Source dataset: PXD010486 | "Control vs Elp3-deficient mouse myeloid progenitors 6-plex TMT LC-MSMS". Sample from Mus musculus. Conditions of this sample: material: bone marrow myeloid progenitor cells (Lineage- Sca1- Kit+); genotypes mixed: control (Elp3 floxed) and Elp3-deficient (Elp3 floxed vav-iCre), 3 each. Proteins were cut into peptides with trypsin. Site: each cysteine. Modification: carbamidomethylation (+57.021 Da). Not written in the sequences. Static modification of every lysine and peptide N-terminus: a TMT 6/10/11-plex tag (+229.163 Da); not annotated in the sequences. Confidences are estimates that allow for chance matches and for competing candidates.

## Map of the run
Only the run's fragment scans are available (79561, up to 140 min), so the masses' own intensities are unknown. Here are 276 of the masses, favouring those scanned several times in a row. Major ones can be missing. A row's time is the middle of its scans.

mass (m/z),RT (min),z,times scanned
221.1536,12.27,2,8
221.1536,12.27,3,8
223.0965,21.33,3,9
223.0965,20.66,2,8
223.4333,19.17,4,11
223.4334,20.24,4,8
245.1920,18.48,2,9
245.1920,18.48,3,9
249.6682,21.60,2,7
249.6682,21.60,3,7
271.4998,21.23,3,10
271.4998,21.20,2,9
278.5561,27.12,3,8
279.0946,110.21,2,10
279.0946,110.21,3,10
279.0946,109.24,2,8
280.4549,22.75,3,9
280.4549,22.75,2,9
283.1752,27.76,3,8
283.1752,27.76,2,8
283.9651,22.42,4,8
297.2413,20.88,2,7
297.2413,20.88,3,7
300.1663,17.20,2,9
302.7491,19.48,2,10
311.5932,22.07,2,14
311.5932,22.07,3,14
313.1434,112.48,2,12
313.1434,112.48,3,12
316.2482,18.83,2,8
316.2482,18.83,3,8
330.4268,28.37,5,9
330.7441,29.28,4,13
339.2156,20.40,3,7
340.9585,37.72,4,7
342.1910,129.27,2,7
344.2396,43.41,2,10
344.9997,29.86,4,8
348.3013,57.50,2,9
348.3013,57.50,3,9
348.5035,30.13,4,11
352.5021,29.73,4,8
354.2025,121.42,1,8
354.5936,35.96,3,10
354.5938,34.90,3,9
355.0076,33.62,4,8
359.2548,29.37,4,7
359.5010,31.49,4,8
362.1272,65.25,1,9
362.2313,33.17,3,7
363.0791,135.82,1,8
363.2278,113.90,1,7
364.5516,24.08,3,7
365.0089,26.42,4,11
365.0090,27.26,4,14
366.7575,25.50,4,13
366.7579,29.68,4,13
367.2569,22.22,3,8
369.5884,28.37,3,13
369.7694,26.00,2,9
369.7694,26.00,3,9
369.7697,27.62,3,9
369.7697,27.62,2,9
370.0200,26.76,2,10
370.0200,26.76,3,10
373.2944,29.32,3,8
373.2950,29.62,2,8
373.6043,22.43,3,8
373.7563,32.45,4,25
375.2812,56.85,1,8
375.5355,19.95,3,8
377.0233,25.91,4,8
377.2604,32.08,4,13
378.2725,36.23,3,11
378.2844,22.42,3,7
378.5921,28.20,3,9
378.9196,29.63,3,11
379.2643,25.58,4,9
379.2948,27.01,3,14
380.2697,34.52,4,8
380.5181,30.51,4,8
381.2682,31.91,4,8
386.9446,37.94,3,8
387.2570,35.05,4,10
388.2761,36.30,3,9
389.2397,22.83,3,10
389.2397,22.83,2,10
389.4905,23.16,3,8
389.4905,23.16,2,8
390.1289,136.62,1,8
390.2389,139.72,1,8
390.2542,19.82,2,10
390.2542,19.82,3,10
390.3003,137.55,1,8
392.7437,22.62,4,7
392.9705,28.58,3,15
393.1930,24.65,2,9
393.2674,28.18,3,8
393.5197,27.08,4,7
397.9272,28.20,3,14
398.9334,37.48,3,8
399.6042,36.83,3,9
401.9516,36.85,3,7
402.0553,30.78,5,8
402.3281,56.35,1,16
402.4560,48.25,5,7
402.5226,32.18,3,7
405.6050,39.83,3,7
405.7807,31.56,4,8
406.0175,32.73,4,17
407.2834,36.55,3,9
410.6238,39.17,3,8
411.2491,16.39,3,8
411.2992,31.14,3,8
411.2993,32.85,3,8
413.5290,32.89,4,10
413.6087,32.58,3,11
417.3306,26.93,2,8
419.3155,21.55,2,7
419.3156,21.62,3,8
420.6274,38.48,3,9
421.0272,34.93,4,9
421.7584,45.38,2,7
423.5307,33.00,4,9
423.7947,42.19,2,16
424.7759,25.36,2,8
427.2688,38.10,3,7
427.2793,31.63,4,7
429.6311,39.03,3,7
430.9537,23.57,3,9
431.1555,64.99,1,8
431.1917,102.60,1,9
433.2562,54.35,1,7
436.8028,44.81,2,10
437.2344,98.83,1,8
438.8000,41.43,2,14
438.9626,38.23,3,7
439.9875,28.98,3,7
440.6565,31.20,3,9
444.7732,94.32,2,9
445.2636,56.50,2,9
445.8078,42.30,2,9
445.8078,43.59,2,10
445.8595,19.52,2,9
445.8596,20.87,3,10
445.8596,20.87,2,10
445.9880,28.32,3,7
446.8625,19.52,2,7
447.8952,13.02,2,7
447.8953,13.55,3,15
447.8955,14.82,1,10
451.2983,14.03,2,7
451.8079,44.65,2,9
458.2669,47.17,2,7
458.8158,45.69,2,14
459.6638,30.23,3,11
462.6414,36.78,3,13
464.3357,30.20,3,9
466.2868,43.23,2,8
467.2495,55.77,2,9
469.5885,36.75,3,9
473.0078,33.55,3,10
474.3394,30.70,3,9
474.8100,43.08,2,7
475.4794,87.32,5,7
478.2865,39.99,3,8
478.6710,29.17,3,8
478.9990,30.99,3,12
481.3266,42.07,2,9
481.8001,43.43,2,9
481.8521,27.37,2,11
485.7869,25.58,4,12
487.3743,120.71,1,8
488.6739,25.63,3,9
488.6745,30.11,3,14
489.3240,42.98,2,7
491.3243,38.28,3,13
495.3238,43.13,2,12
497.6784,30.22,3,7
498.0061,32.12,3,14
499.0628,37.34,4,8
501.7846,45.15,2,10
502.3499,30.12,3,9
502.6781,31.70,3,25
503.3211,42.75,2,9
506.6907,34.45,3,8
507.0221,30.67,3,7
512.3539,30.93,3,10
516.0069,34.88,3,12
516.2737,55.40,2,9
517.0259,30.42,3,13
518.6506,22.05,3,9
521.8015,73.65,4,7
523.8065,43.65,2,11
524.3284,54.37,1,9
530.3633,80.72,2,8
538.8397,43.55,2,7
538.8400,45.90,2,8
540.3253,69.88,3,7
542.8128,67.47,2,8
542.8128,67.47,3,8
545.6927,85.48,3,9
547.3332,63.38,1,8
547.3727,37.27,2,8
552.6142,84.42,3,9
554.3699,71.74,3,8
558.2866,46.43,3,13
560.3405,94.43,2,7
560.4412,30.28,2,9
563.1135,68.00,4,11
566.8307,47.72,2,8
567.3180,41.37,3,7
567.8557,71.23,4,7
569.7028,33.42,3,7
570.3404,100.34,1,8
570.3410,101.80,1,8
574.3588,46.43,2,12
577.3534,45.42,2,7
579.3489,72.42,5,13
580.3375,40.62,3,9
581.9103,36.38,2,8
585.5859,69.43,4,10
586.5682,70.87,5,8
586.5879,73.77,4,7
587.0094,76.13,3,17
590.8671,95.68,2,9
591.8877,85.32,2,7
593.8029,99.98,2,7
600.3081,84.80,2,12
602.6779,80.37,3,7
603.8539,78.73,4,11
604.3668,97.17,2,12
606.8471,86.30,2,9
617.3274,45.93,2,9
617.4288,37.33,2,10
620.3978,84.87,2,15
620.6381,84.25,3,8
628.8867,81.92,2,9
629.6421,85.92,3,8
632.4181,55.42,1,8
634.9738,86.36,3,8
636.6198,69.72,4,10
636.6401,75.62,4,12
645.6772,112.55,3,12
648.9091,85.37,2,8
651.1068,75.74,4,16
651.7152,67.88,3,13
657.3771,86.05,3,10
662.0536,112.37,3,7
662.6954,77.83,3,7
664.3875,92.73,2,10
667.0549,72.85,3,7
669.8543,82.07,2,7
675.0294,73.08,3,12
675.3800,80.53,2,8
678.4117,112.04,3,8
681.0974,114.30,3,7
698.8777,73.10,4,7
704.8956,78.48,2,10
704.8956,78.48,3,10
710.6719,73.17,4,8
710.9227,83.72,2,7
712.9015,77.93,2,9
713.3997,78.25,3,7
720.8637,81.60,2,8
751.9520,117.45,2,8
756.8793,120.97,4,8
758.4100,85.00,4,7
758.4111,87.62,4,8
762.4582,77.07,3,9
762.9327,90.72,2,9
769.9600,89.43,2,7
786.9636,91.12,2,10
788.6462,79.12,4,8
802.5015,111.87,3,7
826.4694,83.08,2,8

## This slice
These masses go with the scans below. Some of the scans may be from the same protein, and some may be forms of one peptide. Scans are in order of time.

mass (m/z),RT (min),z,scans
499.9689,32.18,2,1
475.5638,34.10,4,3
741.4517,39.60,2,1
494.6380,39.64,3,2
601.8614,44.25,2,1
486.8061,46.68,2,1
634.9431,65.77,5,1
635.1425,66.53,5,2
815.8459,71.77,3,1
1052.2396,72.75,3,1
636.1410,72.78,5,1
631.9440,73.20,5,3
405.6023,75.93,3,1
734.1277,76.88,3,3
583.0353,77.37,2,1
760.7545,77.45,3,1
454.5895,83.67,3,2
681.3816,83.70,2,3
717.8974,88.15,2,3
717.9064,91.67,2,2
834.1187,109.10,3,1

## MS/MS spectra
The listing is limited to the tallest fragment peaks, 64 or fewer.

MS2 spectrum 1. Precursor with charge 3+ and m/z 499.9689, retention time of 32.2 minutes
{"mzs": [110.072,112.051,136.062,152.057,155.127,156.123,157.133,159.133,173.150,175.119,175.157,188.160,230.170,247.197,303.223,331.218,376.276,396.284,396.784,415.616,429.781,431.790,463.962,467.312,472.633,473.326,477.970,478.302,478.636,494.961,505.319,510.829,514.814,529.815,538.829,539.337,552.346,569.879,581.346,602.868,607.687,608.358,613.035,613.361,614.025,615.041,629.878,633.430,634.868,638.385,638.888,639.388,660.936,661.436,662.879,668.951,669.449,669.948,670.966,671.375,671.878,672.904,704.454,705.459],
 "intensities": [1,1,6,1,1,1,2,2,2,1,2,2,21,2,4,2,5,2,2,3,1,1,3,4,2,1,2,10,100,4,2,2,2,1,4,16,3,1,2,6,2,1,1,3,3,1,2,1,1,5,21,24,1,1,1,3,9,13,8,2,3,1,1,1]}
Fragment annotation: 478.636: precursor-CH4SO 3+; 230.170: tag ion; 376.276: y1; 303.223: a1; 467.312: y4 2+; 505.319: y2; 331.218: b1; 510.829: y5 2+; 431.790: y3 2+
Likeliest peptide: TM(+15.99)SAKEK 85%

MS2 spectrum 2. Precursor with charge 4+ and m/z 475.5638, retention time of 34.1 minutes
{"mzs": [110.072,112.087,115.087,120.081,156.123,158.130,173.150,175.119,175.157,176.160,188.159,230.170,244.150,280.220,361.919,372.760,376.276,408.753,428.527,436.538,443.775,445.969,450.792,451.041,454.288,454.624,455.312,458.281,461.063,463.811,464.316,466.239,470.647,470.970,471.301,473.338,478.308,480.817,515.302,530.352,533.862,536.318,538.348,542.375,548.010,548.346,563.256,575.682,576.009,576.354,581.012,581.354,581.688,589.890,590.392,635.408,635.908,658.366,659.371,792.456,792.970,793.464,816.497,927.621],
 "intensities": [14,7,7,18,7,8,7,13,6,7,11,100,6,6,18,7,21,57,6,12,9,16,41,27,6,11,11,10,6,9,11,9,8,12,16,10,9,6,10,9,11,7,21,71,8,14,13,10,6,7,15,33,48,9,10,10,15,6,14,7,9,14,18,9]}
Fragment annotation: 230.170: tag ion; 542.375: y5 2+; 408.753: b4 2+; 361.919: y5 3+; 816.497: b4; 635.908: b6 2+; 175.119: y1; 533.862: y5-NH3 2+; 112.087: imm. R-NH3
Likeliest peptide: GKGDPKKPR 90%

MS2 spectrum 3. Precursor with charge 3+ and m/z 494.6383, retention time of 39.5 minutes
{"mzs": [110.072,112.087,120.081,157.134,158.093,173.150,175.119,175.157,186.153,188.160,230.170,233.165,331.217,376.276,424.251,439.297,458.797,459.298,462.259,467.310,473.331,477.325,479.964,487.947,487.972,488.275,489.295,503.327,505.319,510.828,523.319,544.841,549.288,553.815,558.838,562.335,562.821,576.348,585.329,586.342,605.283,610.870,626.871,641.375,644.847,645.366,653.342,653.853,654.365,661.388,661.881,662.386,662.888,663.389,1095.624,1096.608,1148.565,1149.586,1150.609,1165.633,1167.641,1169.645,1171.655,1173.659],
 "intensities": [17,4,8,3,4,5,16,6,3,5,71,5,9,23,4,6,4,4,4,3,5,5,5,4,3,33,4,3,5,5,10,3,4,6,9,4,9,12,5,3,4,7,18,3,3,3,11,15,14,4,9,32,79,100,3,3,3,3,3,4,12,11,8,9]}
Relative to scan 1, this peptide measures about 15.99 Da lighter. Shared peaks include that scan's b1, y1, y2, y4 2+ and y5 2+.
Fragment annotation: 230.170: tag ion; 376.276: y1; 576.348: y6 2+; 331.217: b1; 553.815: b6 2+; 505.319: y2; 510.828: y5 2+; 459.298: y4-NH3 2+ iso1; 458.797: y4-NH3 2+; 489.295: b5 2+; 549.288: b3; 462.259: b2; 467.310: y4 2+
Likeliest peptide: TMSAKEK 90%

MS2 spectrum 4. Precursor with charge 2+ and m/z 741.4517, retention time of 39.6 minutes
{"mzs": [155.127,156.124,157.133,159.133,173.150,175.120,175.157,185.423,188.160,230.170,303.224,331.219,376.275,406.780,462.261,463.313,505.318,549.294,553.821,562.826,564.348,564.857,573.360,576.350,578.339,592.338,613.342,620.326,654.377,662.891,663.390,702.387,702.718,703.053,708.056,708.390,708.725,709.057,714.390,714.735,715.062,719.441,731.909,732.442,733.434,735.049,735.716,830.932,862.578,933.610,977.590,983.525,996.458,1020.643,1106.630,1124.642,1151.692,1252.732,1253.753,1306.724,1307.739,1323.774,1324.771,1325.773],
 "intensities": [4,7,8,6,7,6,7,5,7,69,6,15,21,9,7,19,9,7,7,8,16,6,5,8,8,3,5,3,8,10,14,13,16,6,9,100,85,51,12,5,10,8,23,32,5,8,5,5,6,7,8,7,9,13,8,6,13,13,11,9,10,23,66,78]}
The same neutral mass as scan 3, at another charge and at about the same time. Recurring here: that scan's b1, b2, b3, b6 2+, y1, y2 and y6 2+.
Fragment annotation: 230.170: tag ion; 732.442: precursor-H2O 2+; 376.275: y1; 331.219: b1; 1020.643: y5; 1151.692: y6; 505.318: y2; 1106.630: b6; 977.590: b5; 576.350: y6 2+; 462.261: b2; 549.294: b3; 553.821: b6 2+; 933.610: y4; 862.578: y3; 303.224: a1; 620.326: b4; 592.338: a4
Likeliest peptide: TMSAKEK 99%

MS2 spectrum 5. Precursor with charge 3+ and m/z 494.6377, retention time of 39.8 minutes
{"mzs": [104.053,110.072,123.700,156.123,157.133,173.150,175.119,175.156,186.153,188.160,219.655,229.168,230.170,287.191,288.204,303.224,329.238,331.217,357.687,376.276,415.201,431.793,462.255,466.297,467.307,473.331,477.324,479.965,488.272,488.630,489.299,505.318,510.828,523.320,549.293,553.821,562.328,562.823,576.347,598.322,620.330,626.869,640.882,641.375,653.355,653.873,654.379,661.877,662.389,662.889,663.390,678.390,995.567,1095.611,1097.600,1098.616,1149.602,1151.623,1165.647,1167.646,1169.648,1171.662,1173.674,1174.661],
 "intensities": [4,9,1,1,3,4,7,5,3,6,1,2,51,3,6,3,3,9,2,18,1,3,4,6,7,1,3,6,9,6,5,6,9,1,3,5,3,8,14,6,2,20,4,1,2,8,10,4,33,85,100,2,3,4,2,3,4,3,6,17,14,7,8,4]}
Same precursor as scan 3 and at about the same time. Recurring here: that scan's b3, b5 2+, b6 2+, y1, y2, y4 2+, y5 2+ and y6 2+.
Fragment annotation: 230.170: tag ion; 376.276: y1; 576.347: y6 2+; 510.828: y5 2+; 331.217: b1; 467.307: y4 2+; 505.318: y2; 488.630: precursor-H2O 3+; 553.821: b6 2+; 489.299: b5 2+; 462.255: b2; 104.053: imm. M; 549.293: b3; 303.224: a1; 431.793: y3 2+; 620.330: b4
Likeliest peptide: TMSAKEK 99%

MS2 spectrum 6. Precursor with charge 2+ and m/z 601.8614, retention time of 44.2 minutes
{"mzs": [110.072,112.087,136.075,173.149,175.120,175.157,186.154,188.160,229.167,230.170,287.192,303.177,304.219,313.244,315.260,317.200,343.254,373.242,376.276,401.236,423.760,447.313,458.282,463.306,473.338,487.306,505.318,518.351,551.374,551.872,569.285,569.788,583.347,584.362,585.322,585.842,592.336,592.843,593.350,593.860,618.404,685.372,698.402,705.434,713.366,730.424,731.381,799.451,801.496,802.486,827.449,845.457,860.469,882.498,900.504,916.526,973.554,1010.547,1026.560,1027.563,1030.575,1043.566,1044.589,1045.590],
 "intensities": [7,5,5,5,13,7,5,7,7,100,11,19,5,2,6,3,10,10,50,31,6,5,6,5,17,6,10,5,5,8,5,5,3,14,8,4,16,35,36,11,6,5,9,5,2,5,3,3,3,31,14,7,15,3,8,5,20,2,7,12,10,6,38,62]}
Fragment annotation: 230.170: tag ion; 376.276: y1; 593.350: precursor-NH3 2+; 802.486: y5; 401.236: b2; 827.449: b6; 287.192: b1; 505.318: y2; 373.242: a2; 698.402: b5; 585.322: b4; 618.404: y3; 487.306: y2-H2O; 916.526: y6; 705.434: y4; 799.451: a6
Likeliest peptide: GNPSLEK 99%

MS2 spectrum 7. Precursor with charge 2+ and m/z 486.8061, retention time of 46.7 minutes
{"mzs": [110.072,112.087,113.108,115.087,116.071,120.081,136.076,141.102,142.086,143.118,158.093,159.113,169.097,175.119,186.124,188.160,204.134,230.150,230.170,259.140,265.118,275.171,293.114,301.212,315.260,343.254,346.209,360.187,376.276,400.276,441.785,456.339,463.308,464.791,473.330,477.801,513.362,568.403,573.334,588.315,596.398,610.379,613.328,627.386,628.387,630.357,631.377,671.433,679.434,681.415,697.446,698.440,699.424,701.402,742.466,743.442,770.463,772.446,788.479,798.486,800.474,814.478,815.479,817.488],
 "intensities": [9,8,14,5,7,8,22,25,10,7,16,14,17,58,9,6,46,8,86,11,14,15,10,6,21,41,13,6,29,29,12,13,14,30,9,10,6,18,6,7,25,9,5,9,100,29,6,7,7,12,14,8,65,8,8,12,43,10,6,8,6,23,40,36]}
Fragment annotation: 230.170: tag ion; 175.119: y1; 343.254: b1; 630.357: y6; 400.276: b2; 596.398: b4; 315.260: a1; 568.403: a4; 158.093: y1-NH3; 697.446: b5; 259.140: y2-NH3; 477.801: precursor-H2O 2+; 798.486: b6; 112.087: imm. R-NH3; 679.434: b5-H2O; 360.187: y3-NH3; 573.334: y5; 613.328: y6-NH3
Likeliest peptide: LGPVTTR 95%

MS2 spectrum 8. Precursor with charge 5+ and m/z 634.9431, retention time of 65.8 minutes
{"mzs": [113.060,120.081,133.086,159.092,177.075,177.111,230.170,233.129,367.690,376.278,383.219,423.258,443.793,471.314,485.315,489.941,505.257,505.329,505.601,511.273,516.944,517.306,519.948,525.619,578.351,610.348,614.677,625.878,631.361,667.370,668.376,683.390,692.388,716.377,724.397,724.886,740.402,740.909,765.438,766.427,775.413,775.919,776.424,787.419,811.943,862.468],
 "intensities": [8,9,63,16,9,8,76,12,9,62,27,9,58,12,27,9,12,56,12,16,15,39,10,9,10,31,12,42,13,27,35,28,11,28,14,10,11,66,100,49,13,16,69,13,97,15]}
Fragment annotation: 765.438: y4; 811.943: y10 2+; 230.170: tag ion; 776.424: y9 2+; 740.909: y8 2+; 376.278: y1; 443.793: b4 2+; 625.878: y6 2+; 517.306: b5 2+; 668.376: y3; 610.348: b6 2+; 683.390: y7 2+; 716.377: internal-DDKQ; 667.370: b7 2+; 383.219: y4 2+; 159.092: imm. W; 862.468: y11 2+; 724.397: b8 2+
Likeliest peptide: KLGEM(+15.99)WNNTAADDKQPYEK 99%

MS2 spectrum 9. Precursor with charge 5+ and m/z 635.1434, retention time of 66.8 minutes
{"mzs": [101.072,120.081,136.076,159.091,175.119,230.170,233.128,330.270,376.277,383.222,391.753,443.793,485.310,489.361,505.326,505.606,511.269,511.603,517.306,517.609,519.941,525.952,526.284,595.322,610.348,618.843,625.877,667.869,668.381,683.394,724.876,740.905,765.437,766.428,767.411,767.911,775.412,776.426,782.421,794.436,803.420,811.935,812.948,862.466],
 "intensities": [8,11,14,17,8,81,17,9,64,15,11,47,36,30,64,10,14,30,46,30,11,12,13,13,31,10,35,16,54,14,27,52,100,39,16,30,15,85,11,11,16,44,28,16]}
Against scan 8, this peptide measures about 1.00 Da heavier. Recurring here: scan 8's y4, y4 2+, y6 2+, y7 2+, y8 2+, y9 2+, y10 2+ and y11 2+. Moved by the same mass, divided by the ion's charge: scan 8's b7 2+ to 667.869.
Fragment annotation: 765.437: y4; 776.426: y9 2+; 230.170: tag ion; 505.326: y2; 376.277: y1; 668.381: y3; 740.905: y8 2+; 443.793: b4 2+; 517.306: b5 2+; 811.935: y10 2+; 625.877: y6 2+; 610.348: b6 2+; 767.911: y9-NH3 2+; 724.876: b8 2+; 159.091: imm. W; 862.466: y11 2+; 667.869: b7 2+; 767.411: y9-H2O 2+; 803.420: y10-NH3 2+; 775.412: b9 2+; 383.222: y4 2+; 136.076: imm. Y; 683.394: y7 2+; 101.072: imm. Q
Likeliest peptide: KLGEM(+15.99)WN(+0.98)NTAADDKQPYEK 80%; KLGEM(+15.99)WNN(+0.98)TAADDKQPYEK 15%
Localization is not certain.

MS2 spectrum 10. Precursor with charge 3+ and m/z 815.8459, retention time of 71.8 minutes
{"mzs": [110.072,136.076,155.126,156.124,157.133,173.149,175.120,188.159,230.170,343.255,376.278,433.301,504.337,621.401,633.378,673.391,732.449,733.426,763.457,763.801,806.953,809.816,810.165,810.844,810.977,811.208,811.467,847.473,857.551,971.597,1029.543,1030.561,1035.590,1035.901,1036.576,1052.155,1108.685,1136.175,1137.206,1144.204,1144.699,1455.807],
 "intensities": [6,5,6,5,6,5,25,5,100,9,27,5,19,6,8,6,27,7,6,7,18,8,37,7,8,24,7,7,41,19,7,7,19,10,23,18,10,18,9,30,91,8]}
Fragment annotation: 230.170: tag ion; 857.551: b9 2+; 810.165: precursor-NH3 3+; 732.449: y4; 376.278: y1; 971.597: b11 2+; 504.337: y2; 1052.155: y12 2+; 343.255: b1; 633.378: y3; 847.473: y5; 621.401: b7 2+
Likeliest peptide: INKLNSIKDVEQK 99%

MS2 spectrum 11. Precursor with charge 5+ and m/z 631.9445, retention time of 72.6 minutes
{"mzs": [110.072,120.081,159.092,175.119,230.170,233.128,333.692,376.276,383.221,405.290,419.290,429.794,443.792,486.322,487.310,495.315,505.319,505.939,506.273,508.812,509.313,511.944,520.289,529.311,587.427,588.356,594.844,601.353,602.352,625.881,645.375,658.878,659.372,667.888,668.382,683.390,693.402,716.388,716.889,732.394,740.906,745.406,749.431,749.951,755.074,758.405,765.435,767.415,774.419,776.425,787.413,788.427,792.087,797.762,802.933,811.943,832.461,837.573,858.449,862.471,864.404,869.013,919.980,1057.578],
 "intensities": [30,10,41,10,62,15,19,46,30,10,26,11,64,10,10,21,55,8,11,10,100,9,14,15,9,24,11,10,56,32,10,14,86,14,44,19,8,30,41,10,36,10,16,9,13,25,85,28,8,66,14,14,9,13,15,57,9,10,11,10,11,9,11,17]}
Compared with scan 8, this peptide measures about 14.99 Da lighter. The peaks in common include that scan's y4, y4 2+, y6 2+, y7 2+, y8 2+, y9 2+, y10 2+ and y11 2+. Moved by the same mass, divided by the ion's charge: scan 8's b8 2+ to 716.889.
Fragment annotation: 509.313: b5 2+; 659.372: b7 2+; 765.435: y4; 776.425: y9 2+; 443.792: b4 2+; 230.170: tag ion; 811.943: y10 2+; 602.352: b6 2+; 505.319: y2; 376.276: y1; 668.382: y3; 159.092: imm. W; 716.889: b8 2+; 740.906: y8 2+; 625.881: y6 2+; 383.221: y4 2+; 767.415: b9 2+; 758.405: b9-H2O 2+; 683.390: y7 2+; 802.933: b10 2+; 797.762: b15 3+; 755.074: b14 3+; 919.980: y12 2+; 732.394: y8-NH3 2+; 862.471: y11 2+; 601.353: internal-DKQ; 486.322: internal-KQ; 487.310: y2-H2O; 587.427: b1
Likeliest peptide: KLGEMWNN(+0.98)TAADDKQPYEK 98%

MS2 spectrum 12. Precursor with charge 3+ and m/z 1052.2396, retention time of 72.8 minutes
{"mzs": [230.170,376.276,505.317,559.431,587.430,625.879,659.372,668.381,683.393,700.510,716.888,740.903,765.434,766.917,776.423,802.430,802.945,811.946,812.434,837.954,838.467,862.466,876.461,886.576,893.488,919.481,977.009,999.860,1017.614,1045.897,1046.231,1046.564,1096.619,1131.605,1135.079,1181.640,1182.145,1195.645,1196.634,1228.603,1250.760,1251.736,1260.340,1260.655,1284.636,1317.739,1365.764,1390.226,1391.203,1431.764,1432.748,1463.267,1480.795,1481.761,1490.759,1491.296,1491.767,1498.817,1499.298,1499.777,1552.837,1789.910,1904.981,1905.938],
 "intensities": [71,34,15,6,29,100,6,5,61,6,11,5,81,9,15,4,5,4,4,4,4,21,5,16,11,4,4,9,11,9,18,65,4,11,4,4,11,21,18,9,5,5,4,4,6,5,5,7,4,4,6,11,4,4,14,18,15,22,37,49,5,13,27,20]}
Compared with scan 11, this peptide measures about 0.99 Da lighter. Recurring here: scan 11's y3, y4, y6 2+, y7 2+, y8 2+, y9 2+, y10 2+ and y11 2+. Moved by the same mass, divided by the ion's charge: scan 11's b9 2+ to 766.917, b10 2+ to 802.430, y12 2+ to 919.481.
Fragment annotation: 625.879: y6 2+; 765.434: y4; 230.170: tag ion; 1046.564: precursor-NH3 3+; 683.393: y7 2+; 376.276: y1; 587.430: b1; 1904.981: b13; 862.466: y11 2+; 1195.645: b15 2+; 1046.231: precursor-H2O 3+; 886.576: b4; 776.423: y9 2+; 505.317: y2; 1789.910: b12; 1131.605: b14 2+; 1017.614: b5; 893.488: y5; 766.917: b9 2+; 1390.226: b18 2+; 700.510: b2; 1284.636: y18 2+; 559.431: a1; 659.372: b7 2+; 1365.764: y7; 668.381: y3; 802.945: y10-H2O 2+; 1250.760: y6; 876.461: y5-NH3; 1317.739: b7; 740.903: y8 2+; 811.946: y10 2+; 919.481: y12 2+; 1431.764: b8; 802.430: b10 2+; 1135.079: y15 2+; 837.954: b11 2+; 1480.795: y8
Likeliest peptide: KLGEMWNNTAADDKQPYEK 99%

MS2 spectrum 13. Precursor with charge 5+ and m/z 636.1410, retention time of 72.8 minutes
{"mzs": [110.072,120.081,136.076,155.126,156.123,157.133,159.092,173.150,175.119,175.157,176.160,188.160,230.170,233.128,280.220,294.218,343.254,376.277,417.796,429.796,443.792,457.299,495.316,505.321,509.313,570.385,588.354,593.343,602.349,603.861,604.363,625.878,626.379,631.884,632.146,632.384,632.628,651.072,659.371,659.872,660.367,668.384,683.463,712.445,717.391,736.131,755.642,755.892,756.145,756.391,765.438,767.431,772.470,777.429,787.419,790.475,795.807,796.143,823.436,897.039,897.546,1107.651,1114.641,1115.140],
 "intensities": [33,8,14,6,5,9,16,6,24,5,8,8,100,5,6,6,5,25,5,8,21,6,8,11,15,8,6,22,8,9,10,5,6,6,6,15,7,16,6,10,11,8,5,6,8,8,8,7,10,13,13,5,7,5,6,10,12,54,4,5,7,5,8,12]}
Relative to scan 12, the neutral mass is about 21.97 Da heavier. The peaks in common include scan 12's b7 2+, y1, y2, y3, y4 and y6 2+. Shifted by that mass, divided by the ion's charge: that scan's y9 2+ to 787.419.
Fragment annotation: 230.170: tag ion; 376.277: y1; 593.343: b6-H2O 2+; 443.792: b4 2+; 159.092: imm. W; 509.313: b5 2+; 136.076: imm. Y; 765.438: y4; 505.321: y2; 602.349: b6 2+; 668.384: y3; 294.218: b1 2+; 626.379: y6 2+ iso1; 787.419: y9 2+; 659.371: b7 2+; 625.878: y6 2+
Likeliest peptide: KLGEMWNNTAADDKQPYEK plus a sodium ion in place of a proton (+21.982 Da), site not determined 90%

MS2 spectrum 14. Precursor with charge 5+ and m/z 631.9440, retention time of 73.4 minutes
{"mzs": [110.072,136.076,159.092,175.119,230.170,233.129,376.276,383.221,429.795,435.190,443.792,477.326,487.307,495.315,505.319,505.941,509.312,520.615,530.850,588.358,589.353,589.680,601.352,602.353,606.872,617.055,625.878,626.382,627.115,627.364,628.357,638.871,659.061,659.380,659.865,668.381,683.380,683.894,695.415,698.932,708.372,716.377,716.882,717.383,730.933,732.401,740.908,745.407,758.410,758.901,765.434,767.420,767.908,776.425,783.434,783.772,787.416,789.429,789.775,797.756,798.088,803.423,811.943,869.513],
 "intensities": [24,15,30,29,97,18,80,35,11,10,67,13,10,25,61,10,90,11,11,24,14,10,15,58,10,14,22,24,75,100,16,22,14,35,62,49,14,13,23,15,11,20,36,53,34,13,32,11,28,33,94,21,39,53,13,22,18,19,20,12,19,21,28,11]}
The same precursor as scan 11. A modification may sit on another residue here, which would move the fragments between the two sites. The peaks in common include scan 11's y2, y3, y4, y4 2+, y6 2+, y8 2+, y9 2+ and y10 2+.
Fragment annotation: 230.170: tag ion; 765.434: y4; 509.312: b5 2+; 376.276: y1; 443.792: b4 2+; 659.865: b7 2+; 505.319: y2; 602.353: b6 2+; 717.383: b8 2+ iso1; 776.425: y9 2+; 668.381: y3; 767.908: y9-NH3 2+; 716.882: b8 2+; 383.221: y4 2+; 758.901: b9-NH3 2+; 740.908: y8 2+; 159.092: imm. W; 811.943: y10 2+; 758.410: b9-H2O 2+; 626.382: y6 2+ iso1; 625.878: y6 2+; 803.423: y10-NH3 2+; 716.377: internal-DDKQ; 798.088: b15 3+ iso1; 601.352: internal-DKQ; 136.076: imm. Y; 797.756: b15 3+; 708.372: b8-NH3 2+; 487.307: y2-H2O
Likeliest peptide: KLGEMWN(+0.98)NTAADDKQPYEK 80%; KLGEMWNN(+0.98)TAADDKQPYEK 15%
Localization is not certain.

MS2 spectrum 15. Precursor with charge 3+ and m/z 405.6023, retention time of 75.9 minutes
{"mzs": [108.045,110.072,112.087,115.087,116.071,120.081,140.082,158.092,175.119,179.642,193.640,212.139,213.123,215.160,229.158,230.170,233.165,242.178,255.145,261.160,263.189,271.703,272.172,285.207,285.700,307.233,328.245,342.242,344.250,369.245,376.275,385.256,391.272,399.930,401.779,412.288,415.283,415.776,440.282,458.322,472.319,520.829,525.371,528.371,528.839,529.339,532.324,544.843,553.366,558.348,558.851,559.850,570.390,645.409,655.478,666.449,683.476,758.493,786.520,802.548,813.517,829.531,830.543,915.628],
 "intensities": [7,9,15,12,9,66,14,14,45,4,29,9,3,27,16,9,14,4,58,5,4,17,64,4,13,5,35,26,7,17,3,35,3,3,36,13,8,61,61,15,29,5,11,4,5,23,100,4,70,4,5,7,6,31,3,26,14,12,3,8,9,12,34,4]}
Fragment annotation: 532.324: y4; 553.366: b3-NH3; 120.081: imm. F; 272.172: y2; 415.776: b5 2+; 440.282: b2-NH3; 255.145: y2-NH3; 175.119: y1; 385.256: y3; 830.543: b5; 645.409: y5; 472.319: b6 2+; 666.449: b4-NH3; 342.242: b4 2+; 229.158: b2 2+; 112.087: imm. R-NH3; 158.092: y1-NH3; 233.165: internal-IF-CO; 683.476: b4; 285.700: b3 2+; 758.493: y6; 230.170: tag ion; 813.517: b5-NH3; 802.548: a5; 570.390: b3; 261.160: internal-IF; 655.478: a4; 399.930: precursor-NH3 3+
Likeliest peptide: ARIIFIPR 70%; ARIIIFPR 5%
Two adjacent residues could be the other way round.

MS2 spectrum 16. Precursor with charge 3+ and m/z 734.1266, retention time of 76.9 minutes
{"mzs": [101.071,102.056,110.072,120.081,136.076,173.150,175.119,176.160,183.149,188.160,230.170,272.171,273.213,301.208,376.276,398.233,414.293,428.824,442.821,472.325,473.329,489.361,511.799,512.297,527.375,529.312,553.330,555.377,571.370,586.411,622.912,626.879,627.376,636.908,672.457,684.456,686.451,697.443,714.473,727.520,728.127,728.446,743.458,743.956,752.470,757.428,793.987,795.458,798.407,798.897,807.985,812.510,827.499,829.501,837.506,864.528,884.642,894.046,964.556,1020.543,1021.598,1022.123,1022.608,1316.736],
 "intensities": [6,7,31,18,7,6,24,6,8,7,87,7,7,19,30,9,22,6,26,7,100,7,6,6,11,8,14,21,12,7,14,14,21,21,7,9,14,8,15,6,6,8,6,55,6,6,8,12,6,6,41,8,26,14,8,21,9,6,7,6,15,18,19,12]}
Fragment annotation: 473.329: y2; 230.170: tag ion; 743.956: b9 2+; 807.985: b10 2+; 376.276: y1; 442.821: b4 2+; 414.293: b2; 555.377: b6 2+; 636.908: b7 2+; 864.528: b11 2+; 301.208: b1; 714.473: y4; 829.501: y5; 1316.736: y9; 527.375: b3; 884.642: b4; 837.506: y10 2+; 728.446: precursor-NH3 3+; 697.443: y4-NH3; 273.213: a1; 586.411: y3; 136.076: imm. Y; 728.127: precursor-H2O 3+; 101.071: imm. Q; 894.046: y11 2+
Likeliest peptide: AIIKPQYVDQIPK 99%

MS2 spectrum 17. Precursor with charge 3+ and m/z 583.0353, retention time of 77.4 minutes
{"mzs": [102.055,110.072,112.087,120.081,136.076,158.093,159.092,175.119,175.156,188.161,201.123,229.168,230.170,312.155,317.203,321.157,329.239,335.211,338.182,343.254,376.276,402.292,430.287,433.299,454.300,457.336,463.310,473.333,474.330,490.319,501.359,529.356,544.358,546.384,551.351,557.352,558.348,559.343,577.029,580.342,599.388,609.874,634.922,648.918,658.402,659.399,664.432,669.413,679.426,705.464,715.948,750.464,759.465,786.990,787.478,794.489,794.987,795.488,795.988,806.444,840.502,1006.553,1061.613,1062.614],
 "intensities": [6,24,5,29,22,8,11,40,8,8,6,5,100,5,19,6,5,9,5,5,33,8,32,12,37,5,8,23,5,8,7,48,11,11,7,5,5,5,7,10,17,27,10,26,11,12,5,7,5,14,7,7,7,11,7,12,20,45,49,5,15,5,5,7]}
Fragment annotation: 230.170: tag ion; 529.356: b3; 175.119: y1; 454.300: y5 2+; 430.287: b2; 609.874: y8 2+; 648.918: b8 2+; 136.076: imm. Y; 317.203: b1; 599.388: b7 2+; 840.502: b6; 705.464: b9 2+; 786.990: b10 2+; 402.292: a2; 158.093: y1-NH3; 501.359: a3; 577.029: precursor-H2O 3+; 715.948: y10 2+; 669.413: internal-PVDK; 321.157: y2-NH3; 312.155: internal-PVD; 112.087: imm. R-NH3; 338.182: y2
Likeliest peptide: SLVPVDKVIYR 99%

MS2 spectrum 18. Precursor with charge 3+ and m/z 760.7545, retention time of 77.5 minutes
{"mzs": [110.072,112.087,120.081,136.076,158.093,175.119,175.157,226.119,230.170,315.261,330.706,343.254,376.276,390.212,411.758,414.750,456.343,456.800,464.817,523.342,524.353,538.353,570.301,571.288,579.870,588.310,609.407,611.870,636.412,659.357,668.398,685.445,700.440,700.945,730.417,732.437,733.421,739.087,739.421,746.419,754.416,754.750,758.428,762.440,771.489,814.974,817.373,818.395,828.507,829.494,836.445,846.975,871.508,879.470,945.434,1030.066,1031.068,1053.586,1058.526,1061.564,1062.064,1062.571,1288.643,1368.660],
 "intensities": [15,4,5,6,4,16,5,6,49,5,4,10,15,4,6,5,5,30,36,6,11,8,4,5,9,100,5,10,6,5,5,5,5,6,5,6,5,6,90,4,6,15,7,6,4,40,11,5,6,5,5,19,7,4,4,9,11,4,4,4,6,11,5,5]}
Fragment annotation: 588.310: y6; 739.421: precursor-CH4SO 3+; 230.170: tag ion; 464.817: b4 2+; 846.975: b11 2+; 175.119: y1; 754.750: precursor-H2O 3+; 817.373: y9; 343.254: b1; 611.870: b6 2+; 538.353: b5 2+; 732.437: b8 2+; 120.081: imm. F; 456.343: b2; 571.288: y6-NH3; 668.398: b7 2+; 315.261: a1; 158.093: y1-NH3; 570.301: y6-H2O; 1053.586: b16 2+; 112.087: imm. R-NH3; 390.212: y4; 1058.526: y11; 945.434: y10
Likeliest peptide: IIKDFM(+15.99)IQGGDPTGTGR 99%

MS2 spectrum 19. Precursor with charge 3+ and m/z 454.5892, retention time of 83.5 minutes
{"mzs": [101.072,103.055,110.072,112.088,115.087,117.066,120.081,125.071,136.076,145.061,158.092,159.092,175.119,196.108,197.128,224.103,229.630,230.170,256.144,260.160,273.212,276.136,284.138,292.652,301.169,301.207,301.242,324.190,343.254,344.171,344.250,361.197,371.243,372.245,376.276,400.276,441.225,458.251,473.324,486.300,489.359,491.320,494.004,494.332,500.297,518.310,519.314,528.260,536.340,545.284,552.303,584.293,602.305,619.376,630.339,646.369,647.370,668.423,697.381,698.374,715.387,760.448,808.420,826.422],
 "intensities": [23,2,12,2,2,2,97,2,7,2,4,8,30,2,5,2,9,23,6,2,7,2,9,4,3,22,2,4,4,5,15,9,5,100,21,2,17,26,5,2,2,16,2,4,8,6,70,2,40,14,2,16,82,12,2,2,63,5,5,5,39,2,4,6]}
Fragment annotation: 372.245: b2; 120.081: imm. F; 602.305: y5; 519.314: b3; 647.370: b4; 715.387: y6; 175.119: y1; 458.251: y3; 230.170: tag ion; 101.072: imm. Q; 301.207: b1; 441.225: y3-NH3; 584.293: y5-H2O; 491.320: a3; 344.250: a2; 545.284: y4; 619.376: a4; 284.138: internal-PW; 229.630: y3 2+; 361.197: y2; 159.092: imm. W; 273.212: a1; 256.144: internal-PW-CO; 826.422: y7-NH3; 344.171: y2-NH3; 697.381: y6-H2O; 158.092: y1-NH3; 292.652: y5-H2O 2+; 145.061: internal-GS; 630.339: b4-NH3; 760.448: b5; 528.260: y4-NH3; 112.088: imm. R-NH3; 117.066: internal-GS-CO; 276.136: internal-FQ
Likeliest peptide: AAFQLGSPWR 99%

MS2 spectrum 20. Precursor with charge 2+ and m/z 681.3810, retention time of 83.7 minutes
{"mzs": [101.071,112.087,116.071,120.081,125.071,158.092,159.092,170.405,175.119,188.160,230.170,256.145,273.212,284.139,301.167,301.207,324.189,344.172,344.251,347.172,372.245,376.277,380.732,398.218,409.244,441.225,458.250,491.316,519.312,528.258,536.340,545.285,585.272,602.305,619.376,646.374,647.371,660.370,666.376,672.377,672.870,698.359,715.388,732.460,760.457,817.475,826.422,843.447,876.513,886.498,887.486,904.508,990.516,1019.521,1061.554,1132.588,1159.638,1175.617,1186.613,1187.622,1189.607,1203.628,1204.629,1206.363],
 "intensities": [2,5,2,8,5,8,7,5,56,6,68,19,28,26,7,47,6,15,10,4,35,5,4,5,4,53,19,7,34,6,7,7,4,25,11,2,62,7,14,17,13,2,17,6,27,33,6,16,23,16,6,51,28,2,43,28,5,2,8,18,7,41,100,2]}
The same neutral mass as scan 19, at another charge and at about the same time. Recurring here: scan 19's b3, b4, b5, y1, y3, y4, y5 and y6.
Fragment annotation: 230.170: tag ion; 647.371: b4; 175.119: y1; 441.225: y3-NH3; 904.508: b7; 301.207: b1; 1061.554: y9; 372.245: b2; 519.312: b3; 817.475: b6; 273.212: a1; 990.516: y8; 760.457: b5; 284.139: internal-PW; 602.305: y5; 876.513: a7; 458.250: y3; 256.145: internal-PW-CO; 715.388: y6; 672.377: precursor-H2O 2+; 843.447: y7; 886.498: b7-H2O; 344.172: y2-NH3; 672.870: precursor-NH3 2+; 619.376: a4; 344.251: a2; 120.081: imm. F; 158.092: y1-NH3; 491.316: a3; 545.285: y4; 159.092: imm. W; 887.486: b7-NH3; 528.258: y4-NH3; 732.460: a5; 826.422: y7-NH3; 112.087: imm. R-NH3; 347.172: internal-AFQ; 585.272: y5-NH3; 698.359: y6-NH3; 101.071: imm. Q
Likeliest peptide: AAFQLGSPWR 99%

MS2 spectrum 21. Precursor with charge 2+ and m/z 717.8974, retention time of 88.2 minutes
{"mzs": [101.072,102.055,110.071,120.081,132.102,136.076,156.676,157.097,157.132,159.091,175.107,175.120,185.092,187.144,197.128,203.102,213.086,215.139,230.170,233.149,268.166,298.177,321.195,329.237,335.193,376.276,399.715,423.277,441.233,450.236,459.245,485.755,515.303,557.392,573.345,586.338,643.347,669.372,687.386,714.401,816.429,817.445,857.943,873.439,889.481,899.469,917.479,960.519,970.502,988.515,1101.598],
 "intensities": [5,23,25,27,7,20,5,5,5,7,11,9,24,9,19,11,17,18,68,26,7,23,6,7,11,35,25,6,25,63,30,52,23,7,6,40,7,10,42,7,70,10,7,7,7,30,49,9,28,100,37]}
Fragment annotation: 988.515: b8; 816.429: b6; 230.170: tag ion; 917.479: b7; 687.386: b5; 586.338: b4; 1101.598: b9; 899.469: b7-H2O; 970.502: b8-H2O; 233.149: y2; 185.092: internal-TT-H2O; 102.055: imm. E; 515.303: b3; 215.139: y2-H2O; 203.102: internal-TT; 175.107: internal-TT-CO; 669.372: b5-H2O; 960.519: a8; 132.102: y1; 889.481: a7; 329.237: b1
Likeliest peptide: VGEATETALTTL 99%

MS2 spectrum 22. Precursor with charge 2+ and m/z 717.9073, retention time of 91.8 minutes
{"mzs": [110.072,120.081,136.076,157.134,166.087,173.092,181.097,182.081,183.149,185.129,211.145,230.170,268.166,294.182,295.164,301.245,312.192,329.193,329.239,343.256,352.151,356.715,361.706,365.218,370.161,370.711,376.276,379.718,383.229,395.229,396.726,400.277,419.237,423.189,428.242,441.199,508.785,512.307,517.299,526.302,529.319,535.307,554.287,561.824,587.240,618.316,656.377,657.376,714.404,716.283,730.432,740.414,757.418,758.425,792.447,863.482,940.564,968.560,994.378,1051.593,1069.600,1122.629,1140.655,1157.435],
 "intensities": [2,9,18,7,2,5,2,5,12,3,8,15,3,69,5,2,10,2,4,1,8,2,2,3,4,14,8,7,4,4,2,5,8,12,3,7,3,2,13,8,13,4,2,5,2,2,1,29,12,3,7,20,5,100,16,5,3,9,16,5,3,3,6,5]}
Fragment annotation: 758.425: b5; 294.182: internal-TPL-H2O; 657.376: b4; 740.414: b5-H2O; 136.076: imm. Y; 230.170: tag ion; 529.319: b3; 312.192: internal-TPL; 968.560: b7; 730.432: a5; 1140.655: b9; 182.081: y1; 1051.593: b8-H2O; 295.164: y2; 400.277: b2; 329.239: b1; 383.229: internal-PLTA; 1069.600: b8; 1122.629: b9-H2O; 940.564: a7; 301.245: a1
Likeliest peptide: VAEQTPLTALY 99%

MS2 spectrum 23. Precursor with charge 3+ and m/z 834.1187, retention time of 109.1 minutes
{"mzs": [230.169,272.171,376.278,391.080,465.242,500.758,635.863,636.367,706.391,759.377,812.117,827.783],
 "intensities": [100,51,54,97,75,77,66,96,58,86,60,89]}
Fragment annotation: 230.169: tag ion; 636.367: y12 2+ iso1; 827.783: precursor-NH3 3+; 759.377: b5; 635.863: y12 2+; 272.171: y2
Likeliest peptide: EEAAEVAALDVANIISSTGRPR with an M+2 precursor 55%

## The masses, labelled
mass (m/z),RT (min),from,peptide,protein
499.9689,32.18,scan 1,TM(+15.99)SAKEK,Hmgb1 (or a close relative)
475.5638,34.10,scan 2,GKGDPKKPR,Hmgb1
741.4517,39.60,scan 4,TMSAKEK,Hmgb1 (or a close relative)
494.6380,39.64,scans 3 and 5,TMSAKEK,Hmgb1 (or a close relative)
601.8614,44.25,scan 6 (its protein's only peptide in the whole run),GNPSLEK,Hirip3 (rests on one peptide)
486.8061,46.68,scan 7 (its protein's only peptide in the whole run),LGPVTTR,Lcp2 (rests on one peptide)
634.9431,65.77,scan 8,KLGEM(+15.99)WNNTAADDKQPYEK,Hmgb1
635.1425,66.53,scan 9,KLGEM(+15.99)WN(+0.98)NTAADDKQPYEK (site uncertain),Hmgb1
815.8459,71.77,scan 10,INKLNSIKDVEQK,Abce1
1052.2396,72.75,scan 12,KLGEMWNNTAADDKQPYEK,Hmgb1
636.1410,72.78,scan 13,KLGEMWNNTAADDKQPYEK with a sodium ion in place of a proton (+21.982 Da) (unlocalised),Hmgb1
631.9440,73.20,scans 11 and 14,KLGEMWNN(+0.98)TAADDKQPYEK,Hmgb1
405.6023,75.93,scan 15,ARIIFIPR (uncertain),-
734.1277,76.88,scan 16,AIIKPQYVDQIPK,Abce1
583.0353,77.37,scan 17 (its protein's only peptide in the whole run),SLVPVDKVIYR,Csprs (or a close relative) (rests on one peptide)
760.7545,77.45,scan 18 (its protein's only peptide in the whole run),IIKDFM(+15.99)IQGGDPTGTGR,Ppil1 (rests on one peptide)
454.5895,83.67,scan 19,AAFQLGSPWR,Aldh2
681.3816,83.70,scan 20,AAFQLGSPWR,Aldh2
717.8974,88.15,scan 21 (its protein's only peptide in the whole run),VGEATETALTTL,Atp2a1 (rests on one peptide)
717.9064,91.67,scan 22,VAEQTPLTALY,Aldh2
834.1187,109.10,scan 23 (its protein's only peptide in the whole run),EEAAEVAALDVANIISSTGRPR with an M+2 precursor (uncertain),"Hirip3, if the peptide is right (rests on one peptide)"

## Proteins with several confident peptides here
- Scans 1, 2, 3, 4, 5, 8, 9, 11, 12, 13 and 14: 3 peptides of High mobility group protein B1 (Hmgb1, P63158). These scans cover residues 2-10, 51-57 and 128-146 of its 215 residues. 1 of the peptides could also come from a close relative.
- Scans 10 and 16: 2 peptides of ATP-binding cassette sub-family E member 1 (Abce1, P61222). These scans cover residues 166-178 and 577-589 of its 599 residues.
- Scans 19, 20 and 22: 2 peptides of Aldehyde dehydrogenase, mitochondrial (Aldh2, P47738). These scans cover residues 87-96 and 212-222 of its 519 residues.